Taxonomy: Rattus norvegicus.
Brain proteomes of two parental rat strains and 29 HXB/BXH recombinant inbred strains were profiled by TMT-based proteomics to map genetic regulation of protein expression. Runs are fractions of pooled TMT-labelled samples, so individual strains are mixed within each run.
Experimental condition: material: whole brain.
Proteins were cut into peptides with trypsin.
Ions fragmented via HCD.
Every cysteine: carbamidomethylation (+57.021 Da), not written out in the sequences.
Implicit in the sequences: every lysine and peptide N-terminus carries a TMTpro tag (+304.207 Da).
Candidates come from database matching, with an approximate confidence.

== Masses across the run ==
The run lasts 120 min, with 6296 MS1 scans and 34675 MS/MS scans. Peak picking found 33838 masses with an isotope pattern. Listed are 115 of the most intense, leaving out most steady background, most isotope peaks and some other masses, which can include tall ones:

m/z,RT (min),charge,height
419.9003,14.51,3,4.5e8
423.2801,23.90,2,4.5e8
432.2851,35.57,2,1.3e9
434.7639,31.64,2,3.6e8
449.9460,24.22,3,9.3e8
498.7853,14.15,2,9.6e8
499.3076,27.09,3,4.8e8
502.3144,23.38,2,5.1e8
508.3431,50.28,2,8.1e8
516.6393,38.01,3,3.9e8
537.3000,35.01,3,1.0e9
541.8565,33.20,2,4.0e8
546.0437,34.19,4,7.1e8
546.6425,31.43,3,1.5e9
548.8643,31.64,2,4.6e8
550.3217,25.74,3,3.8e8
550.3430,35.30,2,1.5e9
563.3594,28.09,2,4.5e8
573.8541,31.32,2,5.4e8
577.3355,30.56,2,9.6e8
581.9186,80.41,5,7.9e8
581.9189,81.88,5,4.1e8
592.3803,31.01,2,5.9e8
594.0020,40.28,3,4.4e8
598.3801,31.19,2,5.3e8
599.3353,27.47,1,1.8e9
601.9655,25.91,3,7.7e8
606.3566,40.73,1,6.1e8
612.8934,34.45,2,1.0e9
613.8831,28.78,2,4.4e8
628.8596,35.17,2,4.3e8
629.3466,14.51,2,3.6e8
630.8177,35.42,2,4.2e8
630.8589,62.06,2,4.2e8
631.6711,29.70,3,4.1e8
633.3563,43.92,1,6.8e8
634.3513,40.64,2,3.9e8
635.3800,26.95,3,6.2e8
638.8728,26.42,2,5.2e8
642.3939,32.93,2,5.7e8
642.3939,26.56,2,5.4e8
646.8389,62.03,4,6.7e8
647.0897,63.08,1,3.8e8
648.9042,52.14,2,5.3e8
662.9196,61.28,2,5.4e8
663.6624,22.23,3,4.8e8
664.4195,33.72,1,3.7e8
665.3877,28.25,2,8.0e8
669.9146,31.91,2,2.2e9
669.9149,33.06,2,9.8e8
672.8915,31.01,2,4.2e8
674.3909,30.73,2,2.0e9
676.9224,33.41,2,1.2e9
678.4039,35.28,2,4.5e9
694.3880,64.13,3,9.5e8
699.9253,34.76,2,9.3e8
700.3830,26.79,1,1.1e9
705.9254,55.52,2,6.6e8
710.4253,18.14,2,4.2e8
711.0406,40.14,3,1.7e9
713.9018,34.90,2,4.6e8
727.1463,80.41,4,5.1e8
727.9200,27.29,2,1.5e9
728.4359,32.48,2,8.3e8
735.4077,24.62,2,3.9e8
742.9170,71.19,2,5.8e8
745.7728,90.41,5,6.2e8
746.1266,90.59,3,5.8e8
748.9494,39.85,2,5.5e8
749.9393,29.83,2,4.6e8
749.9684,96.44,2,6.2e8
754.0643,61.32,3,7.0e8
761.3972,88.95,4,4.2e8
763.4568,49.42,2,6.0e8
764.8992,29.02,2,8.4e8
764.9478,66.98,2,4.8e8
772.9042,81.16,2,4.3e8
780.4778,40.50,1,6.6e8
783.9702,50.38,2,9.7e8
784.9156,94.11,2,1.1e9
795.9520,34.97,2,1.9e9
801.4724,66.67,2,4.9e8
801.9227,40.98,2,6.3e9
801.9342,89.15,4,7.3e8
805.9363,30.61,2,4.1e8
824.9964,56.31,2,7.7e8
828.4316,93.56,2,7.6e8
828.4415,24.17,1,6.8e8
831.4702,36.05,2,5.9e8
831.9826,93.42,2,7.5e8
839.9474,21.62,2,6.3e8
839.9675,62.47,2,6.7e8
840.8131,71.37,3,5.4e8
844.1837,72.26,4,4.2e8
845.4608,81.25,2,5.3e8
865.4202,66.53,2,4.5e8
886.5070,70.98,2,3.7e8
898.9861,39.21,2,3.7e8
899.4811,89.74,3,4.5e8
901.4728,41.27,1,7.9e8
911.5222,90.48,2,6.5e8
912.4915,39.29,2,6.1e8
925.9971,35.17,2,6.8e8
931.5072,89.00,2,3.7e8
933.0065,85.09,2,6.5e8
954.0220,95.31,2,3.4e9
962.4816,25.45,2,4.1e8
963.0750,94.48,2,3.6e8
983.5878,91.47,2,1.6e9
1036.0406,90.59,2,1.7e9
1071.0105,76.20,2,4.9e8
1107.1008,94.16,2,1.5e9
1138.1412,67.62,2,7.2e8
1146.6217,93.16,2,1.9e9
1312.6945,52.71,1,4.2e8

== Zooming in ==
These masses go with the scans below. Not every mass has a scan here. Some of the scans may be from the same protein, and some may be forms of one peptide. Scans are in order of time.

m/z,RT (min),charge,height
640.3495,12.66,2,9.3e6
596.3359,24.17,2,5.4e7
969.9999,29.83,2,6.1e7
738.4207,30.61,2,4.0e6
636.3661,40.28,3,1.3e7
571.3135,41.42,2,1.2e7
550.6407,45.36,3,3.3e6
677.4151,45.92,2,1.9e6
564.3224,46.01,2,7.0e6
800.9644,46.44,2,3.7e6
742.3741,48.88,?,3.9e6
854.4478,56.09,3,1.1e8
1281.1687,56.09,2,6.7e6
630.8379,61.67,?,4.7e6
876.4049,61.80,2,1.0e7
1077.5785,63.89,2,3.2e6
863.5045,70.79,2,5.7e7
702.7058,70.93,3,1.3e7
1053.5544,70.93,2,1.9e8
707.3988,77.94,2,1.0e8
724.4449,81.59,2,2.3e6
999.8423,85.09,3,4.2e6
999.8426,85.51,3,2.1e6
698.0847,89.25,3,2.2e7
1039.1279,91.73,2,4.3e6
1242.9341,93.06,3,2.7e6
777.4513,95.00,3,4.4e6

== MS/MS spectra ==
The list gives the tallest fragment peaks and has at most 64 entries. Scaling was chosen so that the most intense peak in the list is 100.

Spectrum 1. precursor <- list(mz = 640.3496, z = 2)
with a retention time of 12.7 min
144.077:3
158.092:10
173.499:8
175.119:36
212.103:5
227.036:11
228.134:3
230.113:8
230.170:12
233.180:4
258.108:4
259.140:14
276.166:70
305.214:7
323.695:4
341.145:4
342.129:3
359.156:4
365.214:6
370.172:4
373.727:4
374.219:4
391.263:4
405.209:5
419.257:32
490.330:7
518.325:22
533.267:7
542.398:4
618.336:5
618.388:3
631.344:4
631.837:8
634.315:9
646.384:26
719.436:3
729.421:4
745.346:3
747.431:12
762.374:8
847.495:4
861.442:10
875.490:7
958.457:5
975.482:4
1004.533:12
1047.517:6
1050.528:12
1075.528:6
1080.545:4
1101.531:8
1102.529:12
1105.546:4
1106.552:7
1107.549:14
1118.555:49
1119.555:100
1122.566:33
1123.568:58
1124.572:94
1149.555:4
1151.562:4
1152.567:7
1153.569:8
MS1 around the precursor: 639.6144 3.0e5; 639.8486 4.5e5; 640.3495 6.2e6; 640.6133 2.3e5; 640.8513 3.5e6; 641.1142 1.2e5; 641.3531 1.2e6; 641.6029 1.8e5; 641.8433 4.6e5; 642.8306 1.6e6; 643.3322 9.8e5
Fragment matches: {"y1-NH3": 158.092, "y1": 175.119, "y2-NH3": 259.140, "y2": 276.166, "tag ion": 305.214, "int(TQE-H2O)": 341.145, "int(TQE)": 359.156, "a1": 391.263, "y3": 405.209, "b1": 419.257, "a2": 490.330, "b2": 518.325, "y4": 533.267, "a3": 618.388, "prec-H2O^2": 631.344, "prec-NH3^2": 631.837, "y5": 634.315, "b3": 646.384, "a4": 719.436, "b4-H2O": 729.421, "y6-NH3": 745.346, "b4": 747.431, "y6": 762.374, "a5": 847.495, "y7": 861.442, "b5": 875.490, "b6": 1004.533}
Top hit: NVQTQETR [almost certain]

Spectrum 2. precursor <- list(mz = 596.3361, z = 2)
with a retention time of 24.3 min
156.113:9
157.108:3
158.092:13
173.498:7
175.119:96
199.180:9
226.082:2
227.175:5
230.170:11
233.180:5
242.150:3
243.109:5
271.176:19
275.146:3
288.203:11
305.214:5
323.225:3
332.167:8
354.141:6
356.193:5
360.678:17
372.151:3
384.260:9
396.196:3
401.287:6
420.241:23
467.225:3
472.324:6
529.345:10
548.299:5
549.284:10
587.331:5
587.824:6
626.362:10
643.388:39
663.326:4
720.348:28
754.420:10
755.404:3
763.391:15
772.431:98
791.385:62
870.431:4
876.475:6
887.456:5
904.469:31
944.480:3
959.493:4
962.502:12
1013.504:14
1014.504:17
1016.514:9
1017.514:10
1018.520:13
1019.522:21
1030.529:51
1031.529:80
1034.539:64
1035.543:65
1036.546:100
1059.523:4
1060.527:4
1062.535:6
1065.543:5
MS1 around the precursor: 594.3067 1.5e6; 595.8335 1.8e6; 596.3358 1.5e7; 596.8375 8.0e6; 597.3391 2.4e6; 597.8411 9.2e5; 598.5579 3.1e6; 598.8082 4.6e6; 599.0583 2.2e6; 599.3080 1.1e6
Fragment matches: {"y1-H2O": 157.108, "y1-NH3": 158.092, "y1": 175.119, "int(LI-CO)": 199.180, "int(LI)": 227.175, "int(GAL)": 242.150, "int(NGA)": 243.109, "y2-NH3": 271.176, "y2": 288.203, "tag ion": 305.214, "int(NGAL)": 356.193, "int(ENGA)": 372.151, "y3-NH3": 384.260, "y3": 401.287, "b1": 420.241, "y4": 472.324, "y5": 529.345, "b2": 549.284, "prec-H2O^2": 587.331, "prec-NH3^2": 587.824, "y6-NH3": 626.362, "y6": 643.388, "b3": 663.326, "b4": 720.348, "y7-H2O": 754.420, "y7-NH3": 755.404, "a5": 763.391, "y7": 772.431, "b5": 791.385, "a6": 876.475, "b6": 904.469}
Top hit: DENGALIR [almost certain]

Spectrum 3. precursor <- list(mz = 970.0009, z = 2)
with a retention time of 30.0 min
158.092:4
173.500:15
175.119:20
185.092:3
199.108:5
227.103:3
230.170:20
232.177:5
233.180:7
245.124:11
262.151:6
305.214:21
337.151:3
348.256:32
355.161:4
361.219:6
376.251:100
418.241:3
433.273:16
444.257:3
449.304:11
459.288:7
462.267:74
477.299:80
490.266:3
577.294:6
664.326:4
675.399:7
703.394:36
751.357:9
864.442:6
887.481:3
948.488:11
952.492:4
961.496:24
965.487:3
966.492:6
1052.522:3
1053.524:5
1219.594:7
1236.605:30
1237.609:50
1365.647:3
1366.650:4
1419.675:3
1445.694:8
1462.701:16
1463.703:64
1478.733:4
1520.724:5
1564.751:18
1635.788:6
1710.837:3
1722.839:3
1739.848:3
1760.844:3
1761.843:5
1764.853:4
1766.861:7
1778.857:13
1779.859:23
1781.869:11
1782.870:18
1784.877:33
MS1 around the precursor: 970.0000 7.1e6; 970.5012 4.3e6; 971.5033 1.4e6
Fragment matches: {"y1-NH3": 158.092, "y1": 175.119, "int(PS)": 185.092, "int(TP)": 199.108, "int(PE)": 227.103, "y2-NH3": 245.124, "y2": 262.151, "tag ion": 305.214, "a1": 348.256, "y3": 361.219, "b1": 376.251, "y4-H2O": 444.257, "a2": 449.304, "b2-H2O": 459.288, "y4": 462.267, "b2": 477.299, "y5": 577.294, "y6": 664.326, "a4": 675.399, "b4": 703.394, "y7": 751.357, "y8": 864.442, "b6": 887.481, "prec-NH3^2": 961.496, "y9": 965.487, "y10": 1052.522, "y12": 1236.605, "y13": 1365.647, "y13 iso1": 1366.650, "y14": 1462.701}
Top hit: ATPEPSSTLSSDTVSR [almost certain]

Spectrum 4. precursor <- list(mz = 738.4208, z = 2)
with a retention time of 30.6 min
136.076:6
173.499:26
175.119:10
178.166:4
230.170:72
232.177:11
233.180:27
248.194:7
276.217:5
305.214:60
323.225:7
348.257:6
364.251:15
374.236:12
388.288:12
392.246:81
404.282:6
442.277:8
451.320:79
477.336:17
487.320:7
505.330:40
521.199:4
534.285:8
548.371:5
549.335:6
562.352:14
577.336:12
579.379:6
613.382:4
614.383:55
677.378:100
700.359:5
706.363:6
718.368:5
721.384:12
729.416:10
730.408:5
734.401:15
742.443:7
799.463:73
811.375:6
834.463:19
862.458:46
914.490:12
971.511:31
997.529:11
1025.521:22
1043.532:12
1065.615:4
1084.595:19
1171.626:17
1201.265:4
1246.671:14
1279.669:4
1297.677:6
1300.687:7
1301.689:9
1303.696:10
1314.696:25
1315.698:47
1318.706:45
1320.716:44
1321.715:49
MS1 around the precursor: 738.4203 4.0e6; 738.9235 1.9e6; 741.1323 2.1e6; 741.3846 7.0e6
Fragment matches: {"immonium Y": 136.076, "tag ion": 305.214, "a1": 364.251, "b1": 392.246, "y1": 451.320, "a2": 477.336, "b2-H2O": 487.320, "b2": 505.330, "y7-NH3^2": 534.285, "b3": 562.352, "y2": 614.383, "b4": 677.378, "prec-H2O^2": 729.416, "b5": 734.401, "y3": 742.443, "y4": 799.463, "a6": 834.463, "b6": 862.458, "y5": 914.490, "y6": 971.511, "a7": 997.529, "b7": 1025.521, "y7": 1084.595}
Top hit: SIGDGQYK [almost certain]

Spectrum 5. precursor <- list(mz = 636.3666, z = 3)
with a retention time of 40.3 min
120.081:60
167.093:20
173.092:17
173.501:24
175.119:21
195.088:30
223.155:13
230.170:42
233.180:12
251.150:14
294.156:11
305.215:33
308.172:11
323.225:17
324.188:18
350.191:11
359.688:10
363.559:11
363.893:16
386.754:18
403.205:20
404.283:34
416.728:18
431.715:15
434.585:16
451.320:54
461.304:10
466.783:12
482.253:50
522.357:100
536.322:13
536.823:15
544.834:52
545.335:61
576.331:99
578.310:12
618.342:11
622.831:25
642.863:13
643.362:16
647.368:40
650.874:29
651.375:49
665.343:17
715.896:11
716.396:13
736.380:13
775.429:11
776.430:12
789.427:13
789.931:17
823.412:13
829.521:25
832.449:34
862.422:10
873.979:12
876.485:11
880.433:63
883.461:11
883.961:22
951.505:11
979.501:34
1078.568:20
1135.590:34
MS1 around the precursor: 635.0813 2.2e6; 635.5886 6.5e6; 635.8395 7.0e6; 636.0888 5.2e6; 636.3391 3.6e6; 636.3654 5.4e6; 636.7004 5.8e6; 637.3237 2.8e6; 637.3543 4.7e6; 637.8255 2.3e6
Fragment matches: {"int(VGH)": 294.156, "tag ion": 305.215, "int(GHL)": 308.172, "y4^2": 386.754, "y1": 451.320, "y2": 522.357, "b3": 578.310, "b4": 665.343, "b5": 736.380, "b6": 823.412, "y5": 829.521, "b7-H2O": 862.422, "b7": 880.433, "a8": 951.505, "b8": 979.501, "b9": 1078.568, "b10": 1135.590}
Top hit: GSESASGVVGHLAK [almost certain]

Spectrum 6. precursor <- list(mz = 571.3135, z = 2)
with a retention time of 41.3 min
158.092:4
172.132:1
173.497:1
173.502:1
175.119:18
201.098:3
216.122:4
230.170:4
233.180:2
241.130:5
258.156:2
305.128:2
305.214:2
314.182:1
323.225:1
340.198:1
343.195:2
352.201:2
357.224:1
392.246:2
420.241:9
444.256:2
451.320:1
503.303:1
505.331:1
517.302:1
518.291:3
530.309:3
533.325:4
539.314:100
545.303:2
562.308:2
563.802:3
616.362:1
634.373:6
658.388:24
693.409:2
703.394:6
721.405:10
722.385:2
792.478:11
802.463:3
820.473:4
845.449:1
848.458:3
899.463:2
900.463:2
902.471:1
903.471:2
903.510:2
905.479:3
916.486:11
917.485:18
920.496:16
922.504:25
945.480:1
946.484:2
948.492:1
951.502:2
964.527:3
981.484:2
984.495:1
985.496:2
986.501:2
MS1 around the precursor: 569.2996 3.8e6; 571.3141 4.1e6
Fragment matches: {"y1-NH3": 158.092, "y1": 175.119, "y2-CH4SO": 258.156, "y2-NH3": 305.128, "tag ion": 305.214, "y3-CH4SO": 357.224, "a1": 392.246, "b1": 420.241, "y4-CH4SO": 444.256, "a2": 505.331, "b2": 533.325, "prec-CH4SO^2": 539.314, "y5-CH4SO": 545.303, "prec-H2O^2": 562.308, "b3-H2O": 616.362, "b3": 634.373, "y6-CH4SO": 658.388, "a4": 693.409, "b4-H2O": 703.394, "b4": 721.405, "y6": 722.385, "a5": 792.478, "b5-H2O": 802.463, "b5": 820.473, "b6-CH4SO": 903.510}
Top hit: DLTSVM[+15.9949]R [almost certain]

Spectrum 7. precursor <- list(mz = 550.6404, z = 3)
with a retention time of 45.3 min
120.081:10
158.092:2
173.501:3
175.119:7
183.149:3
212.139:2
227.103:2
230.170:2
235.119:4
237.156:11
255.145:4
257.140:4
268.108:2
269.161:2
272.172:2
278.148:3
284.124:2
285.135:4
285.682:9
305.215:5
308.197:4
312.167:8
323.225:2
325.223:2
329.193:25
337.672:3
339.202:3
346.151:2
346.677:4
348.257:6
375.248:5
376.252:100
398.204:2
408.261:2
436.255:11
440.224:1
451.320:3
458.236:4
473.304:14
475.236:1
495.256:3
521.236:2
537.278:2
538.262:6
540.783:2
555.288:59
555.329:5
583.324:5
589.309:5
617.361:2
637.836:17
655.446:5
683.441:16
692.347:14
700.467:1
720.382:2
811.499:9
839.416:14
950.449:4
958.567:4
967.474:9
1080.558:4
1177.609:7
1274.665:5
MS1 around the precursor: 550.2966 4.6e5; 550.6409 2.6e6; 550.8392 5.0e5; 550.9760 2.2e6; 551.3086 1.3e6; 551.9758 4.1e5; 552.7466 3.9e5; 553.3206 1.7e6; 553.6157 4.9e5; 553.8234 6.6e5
Fragment matches: {"immonium F": 120.081, "y1-NH3": 158.092, "y1": 175.119, "int(PE)": 227.103, "int(HP)": 235.119, "y2-NH3": 255.145, "int(FH-CO)": 257.140, "y2": 272.172, "y5^2": 278.148, "int(PEG)": 284.124, "int(FH)": 285.135, "tag ion": 305.215, "int(PPL)": 308.197, "y3-NH3": 312.167, "y3": 329.193, "y6-H2O^2": 337.672, "int(PLQ)": 339.202, "y6^2": 346.677, "a1": 348.257, "b1": 376.252, "int(PPLQ)": 436.255, "y4-H2O": 440.224, "y4": 458.236, "b2": 473.304, "y8-H2O^2": 475.236, "y5-H2O": 537.278, "y5-NH3": 538.262, "y9^2": 540.783, "y5": 555.288, "int(PPLQF)": 583.324, "y10^2": 589.309, "y11^2": 637.836, "a4": 655.446, "b4": 683.441, "y6": 692.347, "int(PPLQFH)": 720.382, "b5": 811.499, "y7": 839.416, "y8-NH3": 950.449, "b6": 958.567, "y8": 967.474, "y9": 1080.558, "y10": 1177.609, "y11": 1274.665}
Top hit: APPLQFHPEGPR [almost certain]

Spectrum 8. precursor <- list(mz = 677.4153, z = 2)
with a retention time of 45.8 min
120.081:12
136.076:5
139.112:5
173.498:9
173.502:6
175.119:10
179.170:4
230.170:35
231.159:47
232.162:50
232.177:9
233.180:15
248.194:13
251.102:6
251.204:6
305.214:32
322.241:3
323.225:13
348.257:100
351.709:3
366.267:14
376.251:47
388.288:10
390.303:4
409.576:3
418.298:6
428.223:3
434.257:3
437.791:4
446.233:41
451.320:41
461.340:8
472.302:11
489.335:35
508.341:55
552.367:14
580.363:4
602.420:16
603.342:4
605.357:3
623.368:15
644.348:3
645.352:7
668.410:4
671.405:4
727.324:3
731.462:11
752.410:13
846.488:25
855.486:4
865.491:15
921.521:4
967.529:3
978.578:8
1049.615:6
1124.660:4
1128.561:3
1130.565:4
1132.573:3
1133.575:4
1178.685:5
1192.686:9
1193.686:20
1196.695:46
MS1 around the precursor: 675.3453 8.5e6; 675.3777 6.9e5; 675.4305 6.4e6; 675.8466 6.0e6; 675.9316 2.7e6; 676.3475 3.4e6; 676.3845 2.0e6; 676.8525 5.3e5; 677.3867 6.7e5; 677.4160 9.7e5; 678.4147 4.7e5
Fragment matches: {"tag ion": 305.214, "a1": 348.257, "b1": 376.251, "y1": 451.320, "a2": 461.340, "b2": 489.335, "y2": 508.341, "b3": 602.420, "y3-H2O": 605.357, "y3": 623.368, "prec-H2O^2": 668.410, "b4": 731.462, "y4": 752.410, "b5": 846.488, "y5": 865.491, "y6": 978.578}
Top hit: ALLEDGK [almost certain]

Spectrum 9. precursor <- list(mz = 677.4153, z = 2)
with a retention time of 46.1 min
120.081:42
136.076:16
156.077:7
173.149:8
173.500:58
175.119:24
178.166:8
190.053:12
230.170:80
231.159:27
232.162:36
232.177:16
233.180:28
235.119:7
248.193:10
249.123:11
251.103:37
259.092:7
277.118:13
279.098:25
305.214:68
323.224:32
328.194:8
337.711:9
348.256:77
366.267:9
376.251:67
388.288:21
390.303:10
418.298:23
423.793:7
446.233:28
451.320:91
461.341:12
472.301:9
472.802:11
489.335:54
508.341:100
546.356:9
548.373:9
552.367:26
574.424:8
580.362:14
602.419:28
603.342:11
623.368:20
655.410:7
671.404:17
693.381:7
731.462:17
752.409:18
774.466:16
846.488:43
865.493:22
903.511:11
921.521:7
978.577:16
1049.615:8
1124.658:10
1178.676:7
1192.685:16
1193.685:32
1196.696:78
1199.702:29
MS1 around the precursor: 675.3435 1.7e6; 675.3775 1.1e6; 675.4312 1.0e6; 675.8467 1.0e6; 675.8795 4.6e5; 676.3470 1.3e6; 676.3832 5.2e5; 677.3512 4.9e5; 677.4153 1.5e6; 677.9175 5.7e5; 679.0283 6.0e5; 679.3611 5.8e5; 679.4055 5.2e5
The same precursor as scan 8 and at about the same time. Shared peaks include that scan's b4, b5, y1, y2, y3, y4, y5 and y6.
Fragment matches: {"tag ion": 305.214, "a1": 348.256, "b1": 376.251, "y1": 451.320, "a2": 461.341, "b2": 489.335, "y2": 508.341, "a3": 574.424, "b3": 602.419, "y3": 623.368, "b4": 731.462, "y4": 752.409, "b5": 846.488, "y5": 865.493, "b6": 903.511, "y6": 978.577}
Top hit: ALLEDGK [almost certain]

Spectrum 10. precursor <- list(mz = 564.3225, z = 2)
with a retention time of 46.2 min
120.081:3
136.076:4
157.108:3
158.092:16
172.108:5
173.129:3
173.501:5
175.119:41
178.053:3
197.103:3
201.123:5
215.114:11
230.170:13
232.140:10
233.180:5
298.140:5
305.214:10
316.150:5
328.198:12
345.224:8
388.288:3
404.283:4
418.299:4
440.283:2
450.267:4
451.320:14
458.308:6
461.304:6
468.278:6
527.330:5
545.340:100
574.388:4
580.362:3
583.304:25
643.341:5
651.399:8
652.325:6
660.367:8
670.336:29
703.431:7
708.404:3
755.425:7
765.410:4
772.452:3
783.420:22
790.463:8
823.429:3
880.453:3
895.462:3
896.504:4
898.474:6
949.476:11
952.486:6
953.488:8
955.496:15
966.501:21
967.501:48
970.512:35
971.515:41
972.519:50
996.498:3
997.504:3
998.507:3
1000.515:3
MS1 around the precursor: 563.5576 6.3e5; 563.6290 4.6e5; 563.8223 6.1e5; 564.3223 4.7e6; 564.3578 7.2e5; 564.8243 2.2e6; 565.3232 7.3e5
Fragment matches: {"immonium Y": 136.076, "y1-H2O": 157.108, "y1-NH3": 158.092, "int(SL-CO)": 173.129, "y1": 175.119, "int(SL)": 201.123, "y2-NH3": 215.114, "y2": 232.140, "int(DSL-H2O)": 298.140, "tag ion": 305.214, "int(DSL)": 316.150, "y3-NH3": 328.198, "y3": 345.224, "a1": 440.283, "y4": 458.308, "b1": 468.278, "y5-H2O": 527.330, "y5": 545.340, "b2": 583.304, "y6-NH3": 643.341, "b3-H2O": 652.325, "y6": 660.367, "b3": 670.336, "a4": 755.425, "b4-H2O": 765.410, "b4": 783.420, "b5": 896.504}
Top hit: YDSLLGR [almost certain]

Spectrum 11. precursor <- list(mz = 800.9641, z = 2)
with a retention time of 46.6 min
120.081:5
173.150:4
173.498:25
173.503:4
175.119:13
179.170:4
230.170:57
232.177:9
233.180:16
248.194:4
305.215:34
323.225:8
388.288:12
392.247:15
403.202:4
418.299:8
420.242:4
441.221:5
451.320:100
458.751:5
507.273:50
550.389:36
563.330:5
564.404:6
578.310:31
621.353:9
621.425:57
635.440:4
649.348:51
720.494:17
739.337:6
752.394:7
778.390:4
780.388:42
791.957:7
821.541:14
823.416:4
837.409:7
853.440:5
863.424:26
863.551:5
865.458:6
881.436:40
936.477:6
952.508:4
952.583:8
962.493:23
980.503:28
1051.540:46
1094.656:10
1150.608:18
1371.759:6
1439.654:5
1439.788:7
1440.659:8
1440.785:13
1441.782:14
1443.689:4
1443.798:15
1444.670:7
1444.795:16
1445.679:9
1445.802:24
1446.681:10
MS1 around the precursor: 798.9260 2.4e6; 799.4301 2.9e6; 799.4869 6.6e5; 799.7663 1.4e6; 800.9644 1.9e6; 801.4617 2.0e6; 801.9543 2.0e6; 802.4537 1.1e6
Fragment matches: {"tag ion": 305.215, "b1": 392.247, "int(AMTV)": 403.202, "y1": 451.320, "b2": 507.273, "y2": 550.389, "b3": 578.310, "a4": 621.353, "y3": 621.425, "b4": 649.348, "y4": 720.494, "a5": 752.394, "b5": 780.388, "prec-H2O^2": 791.957, "y5": 821.541, "a6": 853.440, "b6-H2O": 863.424, "b6": 881.436, "a7": 952.508, "y6": 952.583, "b7-H2O": 962.493, "b7": 980.503, "b8": 1051.540, "y8": 1094.656, "b9": 1150.608}
Top hit: SDAAMTVAVK [almost certain]

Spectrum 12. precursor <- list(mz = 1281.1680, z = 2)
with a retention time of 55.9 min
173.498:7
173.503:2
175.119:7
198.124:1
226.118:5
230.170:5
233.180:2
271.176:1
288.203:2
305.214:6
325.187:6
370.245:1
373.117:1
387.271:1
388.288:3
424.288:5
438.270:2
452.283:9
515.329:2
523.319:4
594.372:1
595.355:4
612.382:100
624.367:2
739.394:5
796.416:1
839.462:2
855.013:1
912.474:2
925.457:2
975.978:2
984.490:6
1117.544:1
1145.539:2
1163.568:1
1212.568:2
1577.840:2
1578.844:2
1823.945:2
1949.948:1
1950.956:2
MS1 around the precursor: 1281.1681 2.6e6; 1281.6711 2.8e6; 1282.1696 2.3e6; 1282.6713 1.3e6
Fragment matches: {"y1": 175.119, "int(PQ-CO)": 198.124, "int(PQ)": 226.118, "y2-NH3": 271.176, "y2": 288.203, "tag ion": 305.214, "int(PQV)": 325.187, "y3-NH3": 370.245, "int(PCD)": 373.117, "y3": 387.271, "a1": 424.288, "int(PQVI)": 438.270, "b1": 452.283, "y4": 515.329, "b2": 523.319, "y5-NH3": 595.355, "y5": 612.382, "b3": 624.367, "b4": 739.394, "b5": 796.416, "b6": 925.457, "y8": 984.490, "a8": 1117.544, "b8": 1145.539, "b9": 1577.840, "b9 iso1": 1578.844, "b12": 1949.948, "b12 iso1": 1950.956}
Top hit: FATDGEGYKPCDPQVIR [almost certain]

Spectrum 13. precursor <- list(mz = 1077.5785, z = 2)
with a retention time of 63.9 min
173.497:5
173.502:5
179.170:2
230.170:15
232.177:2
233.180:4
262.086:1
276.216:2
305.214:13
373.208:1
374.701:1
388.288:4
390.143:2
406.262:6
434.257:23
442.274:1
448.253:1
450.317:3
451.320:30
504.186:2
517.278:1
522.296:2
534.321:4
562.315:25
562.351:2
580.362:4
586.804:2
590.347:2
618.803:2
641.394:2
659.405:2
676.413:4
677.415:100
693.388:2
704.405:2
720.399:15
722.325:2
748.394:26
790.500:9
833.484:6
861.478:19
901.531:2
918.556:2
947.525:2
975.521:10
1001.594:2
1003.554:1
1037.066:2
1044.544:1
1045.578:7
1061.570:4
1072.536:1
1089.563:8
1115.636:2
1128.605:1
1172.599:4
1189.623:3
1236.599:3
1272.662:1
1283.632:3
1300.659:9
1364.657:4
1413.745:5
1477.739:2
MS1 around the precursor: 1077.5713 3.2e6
Fragment matches: {"int(NM[+15.9949])": 262.086, "tag ion": 305.214, "int(NM[+15.9949]Q)": 390.143, "a1": 406.262, "b1": 434.257, "y1": 451.320, "int(NNM[+15.9949]Q)": 504.186, "a2": 534.321, "b2": 562.315, "y2-H2O": 562.351, "y2": 580.362, "y3-H2O": 659.405, "y3": 677.415, "a3": 720.399, "b3": 748.394, "y4": 790.500, "a4": 833.484, "b4": 861.478, "y5-NH3": 901.531, "y5": 918.556, "a5": 947.525, "b5": 975.521, "y6-CH4SO": 1001.594, "prec-CH4SO^2": 1045.578, "a6": 1061.570, "b6-NH3": 1072.536, "b6": 1089.563, "y7-CH4SO": 1115.636, "b7-CH4SO": 1172.599, "b7": 1236.599, "b8-CH4SO": 1300.659, "b8": 1364.657, "b9-CH4SO": 1413.745, "b9": 1477.739}
Top hit: EQWLNNM[+15.9949]QIPEK [almost certain]

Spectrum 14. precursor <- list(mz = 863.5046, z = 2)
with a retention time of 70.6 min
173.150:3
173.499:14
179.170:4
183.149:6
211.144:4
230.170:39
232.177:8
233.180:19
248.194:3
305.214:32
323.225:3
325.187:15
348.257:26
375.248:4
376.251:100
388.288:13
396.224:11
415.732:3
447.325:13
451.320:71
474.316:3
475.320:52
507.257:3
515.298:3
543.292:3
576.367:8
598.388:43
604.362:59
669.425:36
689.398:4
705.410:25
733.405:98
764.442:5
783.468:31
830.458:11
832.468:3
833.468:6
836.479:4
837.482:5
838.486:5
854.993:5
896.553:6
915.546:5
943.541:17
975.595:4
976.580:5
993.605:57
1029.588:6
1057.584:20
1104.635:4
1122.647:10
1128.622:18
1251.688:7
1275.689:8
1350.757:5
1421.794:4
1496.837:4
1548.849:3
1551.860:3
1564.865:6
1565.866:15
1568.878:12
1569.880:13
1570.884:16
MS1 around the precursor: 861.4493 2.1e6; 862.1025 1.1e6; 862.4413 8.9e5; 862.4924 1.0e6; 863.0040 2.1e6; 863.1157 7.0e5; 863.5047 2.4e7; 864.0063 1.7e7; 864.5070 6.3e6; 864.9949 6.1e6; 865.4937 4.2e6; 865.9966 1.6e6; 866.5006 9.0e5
Fragment matches: {"int(PL-CO)": 183.149, "int(PL)": 211.144, "tag ion": 305.214, "int(PLN)": 325.187, "a1": 348.257, "b1": 376.251, "int(PLNA)": 396.224, "a2": 447.325, "y1": 451.320, "b2": 475.320, "int(PLNAF)": 543.292, "a3": 576.367, "y2": 598.388, "b3": 604.362, "y3": 669.425, "a4": 705.410, "b4": 733.405, "y4": 783.468, "b5": 830.458, "prec-NH3^2": 854.993, "y5": 896.553, "a6": 915.546, "b6": 943.541, "y6-NH3": 976.580, "y6": 993.605, "a7": 1029.588, "b7": 1057.584, "y7-H2O": 1104.635, "y7": 1122.647, "b8": 1128.622, "y8": 1251.688, "b9": 1275.689, "y9": 1350.757}
Top hit: AVEEPLNAFK [almost certain]

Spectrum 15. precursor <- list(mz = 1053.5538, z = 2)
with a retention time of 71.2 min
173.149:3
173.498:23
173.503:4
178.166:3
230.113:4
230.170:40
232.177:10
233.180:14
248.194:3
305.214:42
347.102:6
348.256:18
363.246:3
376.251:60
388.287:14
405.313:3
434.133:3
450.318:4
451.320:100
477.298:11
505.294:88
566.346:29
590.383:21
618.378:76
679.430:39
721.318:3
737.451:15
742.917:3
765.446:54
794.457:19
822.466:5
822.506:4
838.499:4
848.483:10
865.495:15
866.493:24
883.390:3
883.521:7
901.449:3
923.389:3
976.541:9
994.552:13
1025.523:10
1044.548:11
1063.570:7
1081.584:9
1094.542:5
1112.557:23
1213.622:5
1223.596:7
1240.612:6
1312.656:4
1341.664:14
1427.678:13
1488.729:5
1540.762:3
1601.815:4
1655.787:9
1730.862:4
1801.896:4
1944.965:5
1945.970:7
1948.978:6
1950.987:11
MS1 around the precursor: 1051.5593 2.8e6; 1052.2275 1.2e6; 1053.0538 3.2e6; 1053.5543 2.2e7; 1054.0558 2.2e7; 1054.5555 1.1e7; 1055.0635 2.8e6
Fragment matches: {"int(TQ)": 230.113, "tag ion": 305.214, "int(CAD)": 347.102, "a1": 348.256, "b1": 376.251, "int(SCAD)": 434.133, "y1": 451.320, "a2": 477.298, "b2": 505.294, "y2": 566.346, "a3": 590.383, "b3": 618.378, "y3": 679.430, "a4": 737.451, "b4": 765.446, "y4": 794.457, "a5": 838.499, "b5-H2O": 848.483, "y5": 865.495, "b5": 866.493, "b6-H2O": 976.541, "b6": 994.552, "y6": 1025.523, "prec-H2O^2": 1044.548, "b7-H2O": 1063.570, "b7": 1081.584, "y7-H2O": 1094.542, "y7": 1112.557, "b8-H2O": 1223.596, "y8": 1240.612, "b9": 1312.656, "y9": 1341.664, "b10": 1427.678, "y10": 1488.729, "b11": 1540.762, "y11": 1601.815, "b12": 1655.787, "y12": 1730.862}
Top hit: AELFTQSCADLDK [almost certain]

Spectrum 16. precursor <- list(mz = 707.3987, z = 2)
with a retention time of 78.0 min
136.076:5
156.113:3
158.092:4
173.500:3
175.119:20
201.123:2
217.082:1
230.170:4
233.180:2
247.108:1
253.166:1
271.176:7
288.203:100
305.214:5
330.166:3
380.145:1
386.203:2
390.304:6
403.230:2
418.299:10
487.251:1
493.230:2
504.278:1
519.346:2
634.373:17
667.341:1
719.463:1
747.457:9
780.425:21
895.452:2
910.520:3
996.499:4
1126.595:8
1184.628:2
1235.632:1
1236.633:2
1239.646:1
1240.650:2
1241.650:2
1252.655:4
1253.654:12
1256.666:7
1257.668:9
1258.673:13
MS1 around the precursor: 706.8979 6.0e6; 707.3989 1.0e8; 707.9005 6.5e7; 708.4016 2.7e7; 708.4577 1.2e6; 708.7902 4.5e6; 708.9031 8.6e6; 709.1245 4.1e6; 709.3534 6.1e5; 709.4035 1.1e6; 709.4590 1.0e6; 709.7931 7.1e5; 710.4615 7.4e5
Fragment matches: {"immonium Y": 136.076, "y1-NH3": 158.092, "y1": 175.119, "int(TD)": 217.082, "y2-NH3": 271.176, "y2": 288.203, "tag ion": 305.214, "int(TDL)": 330.166, "int(YTD)": 380.145, "y3-NH3": 386.203, "a1": 390.304, "y3": 403.230, "b1": 418.299, "y4-NH3": 487.251, "int(TDLY)": 493.230, "y4": 504.278, "b2": 519.346, "b3": 634.373, "y5": 667.341, "a4": 719.463, "b4": 747.457, "y6": 780.425, "y7": 895.452, "b5": 910.520, "y8": 996.499, "b7": 1126.595}
Top hit: ITDLYTDLR [almost certain]

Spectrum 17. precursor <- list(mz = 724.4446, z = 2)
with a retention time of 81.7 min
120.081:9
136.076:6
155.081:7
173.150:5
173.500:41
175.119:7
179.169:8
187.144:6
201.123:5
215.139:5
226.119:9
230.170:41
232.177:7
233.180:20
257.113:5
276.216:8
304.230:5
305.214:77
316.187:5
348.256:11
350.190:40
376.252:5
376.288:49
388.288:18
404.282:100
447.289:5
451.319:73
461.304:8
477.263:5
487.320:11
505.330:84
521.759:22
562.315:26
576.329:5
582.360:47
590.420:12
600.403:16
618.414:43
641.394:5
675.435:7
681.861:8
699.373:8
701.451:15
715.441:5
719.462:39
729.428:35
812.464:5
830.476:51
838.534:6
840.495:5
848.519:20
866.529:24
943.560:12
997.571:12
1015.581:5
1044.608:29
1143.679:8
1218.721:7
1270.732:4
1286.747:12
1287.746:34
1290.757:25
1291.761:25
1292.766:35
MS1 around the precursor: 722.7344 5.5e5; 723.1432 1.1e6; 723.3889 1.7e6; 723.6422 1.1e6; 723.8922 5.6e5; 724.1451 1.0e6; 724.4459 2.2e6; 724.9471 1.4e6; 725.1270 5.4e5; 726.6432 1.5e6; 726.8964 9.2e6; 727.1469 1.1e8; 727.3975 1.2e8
Fragment matches: {"immonium F": 120.081, "int(TI-CO)": 187.144, "int(TI)": 215.139, "tag ion": 305.214, "int(TIT)": 316.187, "a1": 376.288, "b1": 404.282, "y1": 451.319, "b2-H2O": 487.320, "b2": 505.330, "y2": 582.360, "a3": 590.420, "b3-H2O": 600.403, "b3": 618.414, "b4-H2O": 701.451, "prec-H2O^2": 715.441, "b4": 719.462, "y3": 729.428, "y4-H2O": 812.464, "y4": 830.476, "a5": 838.534, "b5-H2O": 848.519, "b5": 866.529, "y5": 943.560, "b6": 997.571, "y6": 1044.608}
Top hit: VTITFMK [almost certain]

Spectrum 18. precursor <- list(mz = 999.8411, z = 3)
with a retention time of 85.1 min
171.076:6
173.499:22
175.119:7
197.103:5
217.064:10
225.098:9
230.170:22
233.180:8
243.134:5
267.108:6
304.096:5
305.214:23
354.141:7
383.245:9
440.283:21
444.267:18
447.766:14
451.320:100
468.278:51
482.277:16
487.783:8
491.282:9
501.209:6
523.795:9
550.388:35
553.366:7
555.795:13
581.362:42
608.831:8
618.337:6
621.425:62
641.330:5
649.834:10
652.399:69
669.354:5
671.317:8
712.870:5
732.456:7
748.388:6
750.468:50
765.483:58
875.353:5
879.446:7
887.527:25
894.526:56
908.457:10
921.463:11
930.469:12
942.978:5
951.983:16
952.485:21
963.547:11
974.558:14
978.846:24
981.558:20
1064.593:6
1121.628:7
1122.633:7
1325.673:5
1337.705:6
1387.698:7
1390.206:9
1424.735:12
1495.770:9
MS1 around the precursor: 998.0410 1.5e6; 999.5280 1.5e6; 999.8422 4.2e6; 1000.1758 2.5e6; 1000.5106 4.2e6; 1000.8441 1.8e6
Fragment matches: {"int(SH-CO)": 197.103, "int(SH)": 225.098, "int(LE)": 243.134, "int(HE)": 267.108, "tag ion": 305.214, "int(SHE)": 354.141, "a1": 440.283, "y5^2": 444.267, "y1": 451.320, "b1": 468.278, "y6^2": 487.783, "int(EFSH)": 501.209, "y2": 550.388, "a2": 553.366, "b2": 581.362, "y3": 621.425, "b3": 652.399, "y9^2": 669.354, "y10^2": 712.870, "y4-H2O": 732.456, "y11^2": 748.388, "y4": 750.468, "b4": 765.483, "y5": 887.527, "b5": 894.526, "b6-H2O": 963.547, "y6": 974.558, "b6": 981.558, "b7-CH4SO": 1064.593, "y7": 1121.628, "y7 iso1": 1122.633, "b9-CH4SO": 1325.673, "y9": 1337.705, "y10": 1424.735, "y11": 1495.770}
Top hit: YLALESM[+15.9949]CTLASSEFSHEAVK [almost certain]

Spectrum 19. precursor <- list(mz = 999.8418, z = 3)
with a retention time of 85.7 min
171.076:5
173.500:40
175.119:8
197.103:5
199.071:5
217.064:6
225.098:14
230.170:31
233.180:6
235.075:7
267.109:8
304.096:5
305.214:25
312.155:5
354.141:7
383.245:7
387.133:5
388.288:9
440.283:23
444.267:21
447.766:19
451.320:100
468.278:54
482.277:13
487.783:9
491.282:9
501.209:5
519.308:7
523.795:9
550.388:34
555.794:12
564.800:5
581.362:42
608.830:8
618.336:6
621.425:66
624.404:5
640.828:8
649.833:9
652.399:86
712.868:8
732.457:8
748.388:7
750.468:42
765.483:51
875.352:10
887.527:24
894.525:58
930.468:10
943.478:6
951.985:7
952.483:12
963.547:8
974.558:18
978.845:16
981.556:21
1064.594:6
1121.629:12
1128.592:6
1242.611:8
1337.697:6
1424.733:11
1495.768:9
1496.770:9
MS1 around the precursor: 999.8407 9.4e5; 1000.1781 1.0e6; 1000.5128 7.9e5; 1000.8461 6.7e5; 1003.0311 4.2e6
The same precursor as scan 18. Recurring here: that scan's y6, y6^2, y7, y9, y10, y10^2, y11 and y11^2.
Fragment matches: {"int(SH-CO)": 197.103, "int(SM[+15.9949]-H2O)": 217.064, "int(SH)": 225.098, "int(SM[+15.9949])": 235.075, "int(HE)": 267.109, "tag ion": 305.214, "int(SHE)": 354.141, "a1": 440.283, "y5^2": 444.267, "y1": 451.320, "b1": 468.278, "y6^2": 487.783, "int(EFSH)": 501.209, "y2": 550.388, "b2": 581.362, "y3": 621.425, "a3": 624.404, "b3": 652.399, "y10^2": 712.868, "y4-H2O": 732.457, "y11^2": 748.388, "y4": 750.468, "b4": 765.483, "y5": 887.527, "b5": 894.525, "b6-H2O": 963.547, "y6": 974.558, "b6": 981.556, "b7-CH4SO": 1064.594, "y7": 1121.629, "b7": 1128.592, "y9": 1337.697, "y10": 1424.733, "y11": 1495.768, "y11 iso1": 1496.770}
Top hit: YLALESM[+15.9949]CTLASSEFSHEAVK [almost certain]

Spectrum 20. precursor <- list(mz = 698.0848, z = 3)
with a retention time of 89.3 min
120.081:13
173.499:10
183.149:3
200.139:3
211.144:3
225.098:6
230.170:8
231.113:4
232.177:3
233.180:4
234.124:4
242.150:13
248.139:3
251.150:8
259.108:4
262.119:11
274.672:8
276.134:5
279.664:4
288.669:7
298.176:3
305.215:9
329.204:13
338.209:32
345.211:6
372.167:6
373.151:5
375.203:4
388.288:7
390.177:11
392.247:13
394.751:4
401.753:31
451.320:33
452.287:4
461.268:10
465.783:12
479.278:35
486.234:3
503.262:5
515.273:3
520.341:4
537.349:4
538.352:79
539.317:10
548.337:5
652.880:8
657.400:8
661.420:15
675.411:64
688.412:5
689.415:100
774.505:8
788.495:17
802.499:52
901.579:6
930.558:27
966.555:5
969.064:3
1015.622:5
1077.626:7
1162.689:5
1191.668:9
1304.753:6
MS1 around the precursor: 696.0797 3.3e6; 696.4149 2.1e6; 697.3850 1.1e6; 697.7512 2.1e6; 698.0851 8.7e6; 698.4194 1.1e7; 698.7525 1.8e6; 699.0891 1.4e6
Fragment matches: {"immonium F": 120.081, "int(PL-CO)": 183.149, "int(PL)": 211.144, "int(HS)": 225.098, "int(FN-CO)": 234.124, "int(IQ)": 242.150, "int(QF-CO)": 248.139, "int(LH)": 251.150, "int(FN)": 262.119, "int(QF)": 276.134, "int(SPL)": 298.176, "tag ion": 305.215, "y3-H2O^2": 329.204, "y3^2": 338.209, "int(FNL)": 375.203, "int(QFN)": 390.177, "b1": 392.247, "y4^2": 394.751, "y1": 451.320, "int(PLIQ)": 452.287, "b2-H2O": 461.268, "b2": 479.278, "int(IQFN)": 503.262, "y2-H2O": 520.341, "y2": 538.352, "a3": 548.337, "y3-H2O": 657.400, "a4": 661.420, "y3": 675.411, "b4": 689.415, "a5": 774.505, "y4": 788.495, "b5": 802.499, "y5": 901.579, "b6": 930.558, "y6": 1015.622, "b7": 1077.626, "y7": 1162.689, "b8": 1191.668, "b9": 1304.753}
Top hit: SSPLIQFNLLHSK [almost certain]

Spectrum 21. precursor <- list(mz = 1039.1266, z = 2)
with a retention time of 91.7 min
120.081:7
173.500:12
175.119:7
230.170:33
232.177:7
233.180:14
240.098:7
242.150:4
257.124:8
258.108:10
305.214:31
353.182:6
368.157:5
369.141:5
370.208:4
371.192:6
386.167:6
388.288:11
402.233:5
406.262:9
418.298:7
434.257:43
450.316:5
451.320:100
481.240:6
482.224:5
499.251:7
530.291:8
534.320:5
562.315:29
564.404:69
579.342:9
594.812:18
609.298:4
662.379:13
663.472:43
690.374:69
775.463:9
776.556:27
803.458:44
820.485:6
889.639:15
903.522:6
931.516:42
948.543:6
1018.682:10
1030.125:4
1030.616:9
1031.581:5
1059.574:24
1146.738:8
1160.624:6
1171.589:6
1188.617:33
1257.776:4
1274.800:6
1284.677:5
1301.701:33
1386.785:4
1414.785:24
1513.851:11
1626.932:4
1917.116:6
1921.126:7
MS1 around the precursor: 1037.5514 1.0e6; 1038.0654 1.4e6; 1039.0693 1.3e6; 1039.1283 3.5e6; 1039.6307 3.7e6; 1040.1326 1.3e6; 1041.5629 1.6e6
Fragment matches: {"int(QE-H2O)": 240.098, "int(QL)": 242.150, "int(QQ)": 257.124, "int(QE)": 258.108, "tag ion": 305.214, "int(QEL-H2O)": 353.182, "int(QQE-H2O)": 368.157, "int(QQL)": 370.208, "int(QEL)": 371.192, "int(QQE)": 386.167, "a1": 406.262, "b1": 434.257, "y1": 451.320, "int(LQQE)": 499.251, "a2": 534.320, "b2": 562.315, "y2": 564.404, "a3": 662.379, "y3": 663.472, "b3": 690.374, "a4": 775.463, "y4": 776.556, "b4": 803.458, "y5": 889.639, "a5": 903.522, "b5": 931.516, "y6": 1018.682, "prec-H2O^2": 1030.125, "prec-NH3^2": 1030.616, "a6": 1031.581, "b6": 1059.574, "y7": 1146.738, "a7": 1160.624, "b7-NH3": 1171.589, "b7": 1188.617, "y8-NH3": 1257.776, "y8": 1274.800, "b8-NH3": 1284.677, "b8": 1301.701, "a9": 1386.785, "b9": 1414.785, "b10": 1513.851, "b11": 1626.932}
Top hit: EQQLQQELLVLK [almost certain]

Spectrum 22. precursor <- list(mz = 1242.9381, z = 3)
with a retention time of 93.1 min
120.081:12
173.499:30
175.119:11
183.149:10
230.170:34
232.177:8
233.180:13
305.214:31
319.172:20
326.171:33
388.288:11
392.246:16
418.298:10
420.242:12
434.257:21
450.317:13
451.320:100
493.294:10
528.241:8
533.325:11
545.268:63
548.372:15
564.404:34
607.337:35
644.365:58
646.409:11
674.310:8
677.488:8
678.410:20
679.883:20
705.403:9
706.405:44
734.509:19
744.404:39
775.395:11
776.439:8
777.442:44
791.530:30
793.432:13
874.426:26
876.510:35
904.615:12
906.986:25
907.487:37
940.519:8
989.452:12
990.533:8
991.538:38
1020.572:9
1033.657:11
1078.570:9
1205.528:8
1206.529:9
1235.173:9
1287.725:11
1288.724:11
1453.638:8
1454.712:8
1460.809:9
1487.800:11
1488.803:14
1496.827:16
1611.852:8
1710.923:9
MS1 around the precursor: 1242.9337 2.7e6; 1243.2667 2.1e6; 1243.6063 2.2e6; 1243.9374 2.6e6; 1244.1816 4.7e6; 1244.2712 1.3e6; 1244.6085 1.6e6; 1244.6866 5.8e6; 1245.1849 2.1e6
Fragment matches: {"immonium F": 120.081, "y1": 175.119, "tag ion": 305.214, "y3": 319.172, "int(PLD)": 326.171, "a1": 392.246, "b1": 420.242, "y5-NH3": 528.241, "y5": 545.268, "b8^2": 644.365, "y6": 674.310, "b9^2": 679.883, "b10^2": 744.404, "y8": 874.426, "b13^2": 906.986, "b13^2 iso1": 907.487, "y9": 989.452, "y11": 1205.528, "y11 iso1": 1206.529, "b8": 1287.725, "b8 iso1": 1288.724, "y13": 1453.638, "b10": 1487.800, "b10 iso1": 1488.803}
Top hit: DRIELLQDAEPLDFNAETFTDDSLEPESGR [highly likely]

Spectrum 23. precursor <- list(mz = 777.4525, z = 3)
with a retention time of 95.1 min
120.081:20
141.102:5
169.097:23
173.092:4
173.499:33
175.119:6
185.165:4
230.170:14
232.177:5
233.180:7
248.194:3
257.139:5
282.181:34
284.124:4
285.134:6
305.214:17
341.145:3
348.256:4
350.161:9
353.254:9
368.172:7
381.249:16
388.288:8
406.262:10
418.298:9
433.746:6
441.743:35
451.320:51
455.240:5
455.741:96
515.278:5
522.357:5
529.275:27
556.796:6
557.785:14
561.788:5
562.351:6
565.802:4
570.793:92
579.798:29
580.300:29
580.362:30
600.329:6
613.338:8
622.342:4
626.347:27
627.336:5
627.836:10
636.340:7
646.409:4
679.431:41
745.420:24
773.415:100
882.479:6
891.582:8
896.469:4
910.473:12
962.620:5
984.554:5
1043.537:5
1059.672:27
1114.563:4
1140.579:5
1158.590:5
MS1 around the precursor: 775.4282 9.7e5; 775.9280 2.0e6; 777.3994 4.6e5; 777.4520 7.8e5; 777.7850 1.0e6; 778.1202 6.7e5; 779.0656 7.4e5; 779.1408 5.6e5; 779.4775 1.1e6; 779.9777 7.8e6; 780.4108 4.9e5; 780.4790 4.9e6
Fragment matches: {"immonium F": 120.081, "int(PA-CO)": 141.102, "int(PA)": 169.097, "int(FH-CO)": 257.139, "int(IPA)": 282.181, "int(FH)": 285.134, "tag ion": 305.214, "int(PALV)": 381.249, "b1": 406.262, "y1": 451.320, "b5^2": 455.741, "b6^2": 529.275, "y2-H2O": 562.351, "b7-H2O^2": 570.793, "b7^2": 579.798, "b7^2 iso1": 580.300, "y2": 580.362, "b3": 626.347, "b8-H2O^2": 627.336, "b8^2": 636.340, "y3": 679.431, "a4": 745.420, "b4": 773.415, "a5": 882.479, "y5": 891.582, "b5": 910.473, "y6": 962.620, "y7": 1059.672, "b7-H2O": 1140.579, "b7": 1158.590}
Top hit: TYGFHFTIPALVVEK [almost certain]

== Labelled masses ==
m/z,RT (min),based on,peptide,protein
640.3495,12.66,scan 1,NVQTQETR,Ptprn
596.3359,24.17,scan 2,DENGALIR,Ppp1r12a
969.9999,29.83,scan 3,ATPEPSSTLSSDTVSR,Coro1a
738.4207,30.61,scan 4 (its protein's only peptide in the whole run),SIGDGQYK,Ilkap (rests on one peptide)
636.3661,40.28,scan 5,GSESASGVVGHLAK,Ptprn
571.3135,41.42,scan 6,DLTSVM[+15.9949]R,Sptbn1
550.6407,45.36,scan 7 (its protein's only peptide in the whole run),APPLQFHPEGPR,Aoc3 (rests on one peptide)
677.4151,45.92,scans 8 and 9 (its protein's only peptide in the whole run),ALLEDGK,Mx2 (or a close relative) (rests on one peptide)
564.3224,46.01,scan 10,YDSLLGR,Ppp1r12a
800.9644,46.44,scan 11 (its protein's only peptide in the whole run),SDAAMTVAVK,Kit (rests on one peptide)
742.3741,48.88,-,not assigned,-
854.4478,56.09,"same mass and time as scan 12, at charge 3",FATDGEGYKPCDPQVIR,Sptbn1
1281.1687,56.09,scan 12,FATDGEGYKPCDPQVIR,Sptbn1
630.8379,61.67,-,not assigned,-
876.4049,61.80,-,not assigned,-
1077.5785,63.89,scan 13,EQWLNNM[+15.9949]QIPEK,Sptbn1
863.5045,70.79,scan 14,AVEEPLNAFK,Cd47 (or a close relative)
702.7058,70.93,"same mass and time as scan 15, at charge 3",AELFTQSCADLDK,Sptbn1
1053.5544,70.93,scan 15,AELFTQSCADLDK,Sptbn1
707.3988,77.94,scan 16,ITDLYTDLR,Sptbn1
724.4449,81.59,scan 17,VTITFMK,Ppp5c
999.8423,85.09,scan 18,YLALESM[+15.9949]CTLASSEFSHEAVK,Ap2a2
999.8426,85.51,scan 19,YLALESM[+15.9949]CTLASSEFSHEAVK,Ap2a2
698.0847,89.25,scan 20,SSPLIQFNLLHSK,Ap2a2
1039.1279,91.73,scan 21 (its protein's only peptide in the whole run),EQQLQQELLVLK,Hdac5 (rests on one peptide)
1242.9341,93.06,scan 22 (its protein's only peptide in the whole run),DRIELLQDAEPLDFNAETFTDDSLEPESGR,Lmbrd2 (rests on one peptide)
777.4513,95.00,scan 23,TYGFHFTIPALVVEK,Dync1li2

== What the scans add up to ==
- Scans 1 and 5: 2 peptides of Receptor-type tyrosine-protein phosphatase-like N (Ptprn, Q63259). These scans cover residues 227-240 and 862-869 of its 983 residues.
- Scans 2 and 10: 2 peptides of Protein phosphatase 1 regulatory subunit 12A (Ppp1r12a, Q10728). These scans cover residues 903-909 and 1018-1025 of its 1032 residues.
- Scans 6, 12, 13, 15 and 16: 5 peptides of Spectrin beta chain (Sptbn1, A6JQC5). These scans cover residues 75-83, 594-610, 669-675, 869-880 and 1382-1394 of its 2363 residues.
- Scans 18, 19 and 20: 2 peptides of AP-2 complex subunit alpha-2 (Ap2a2, P18484). These scans cover residues 346-366 and 516-528 of its 938 residues.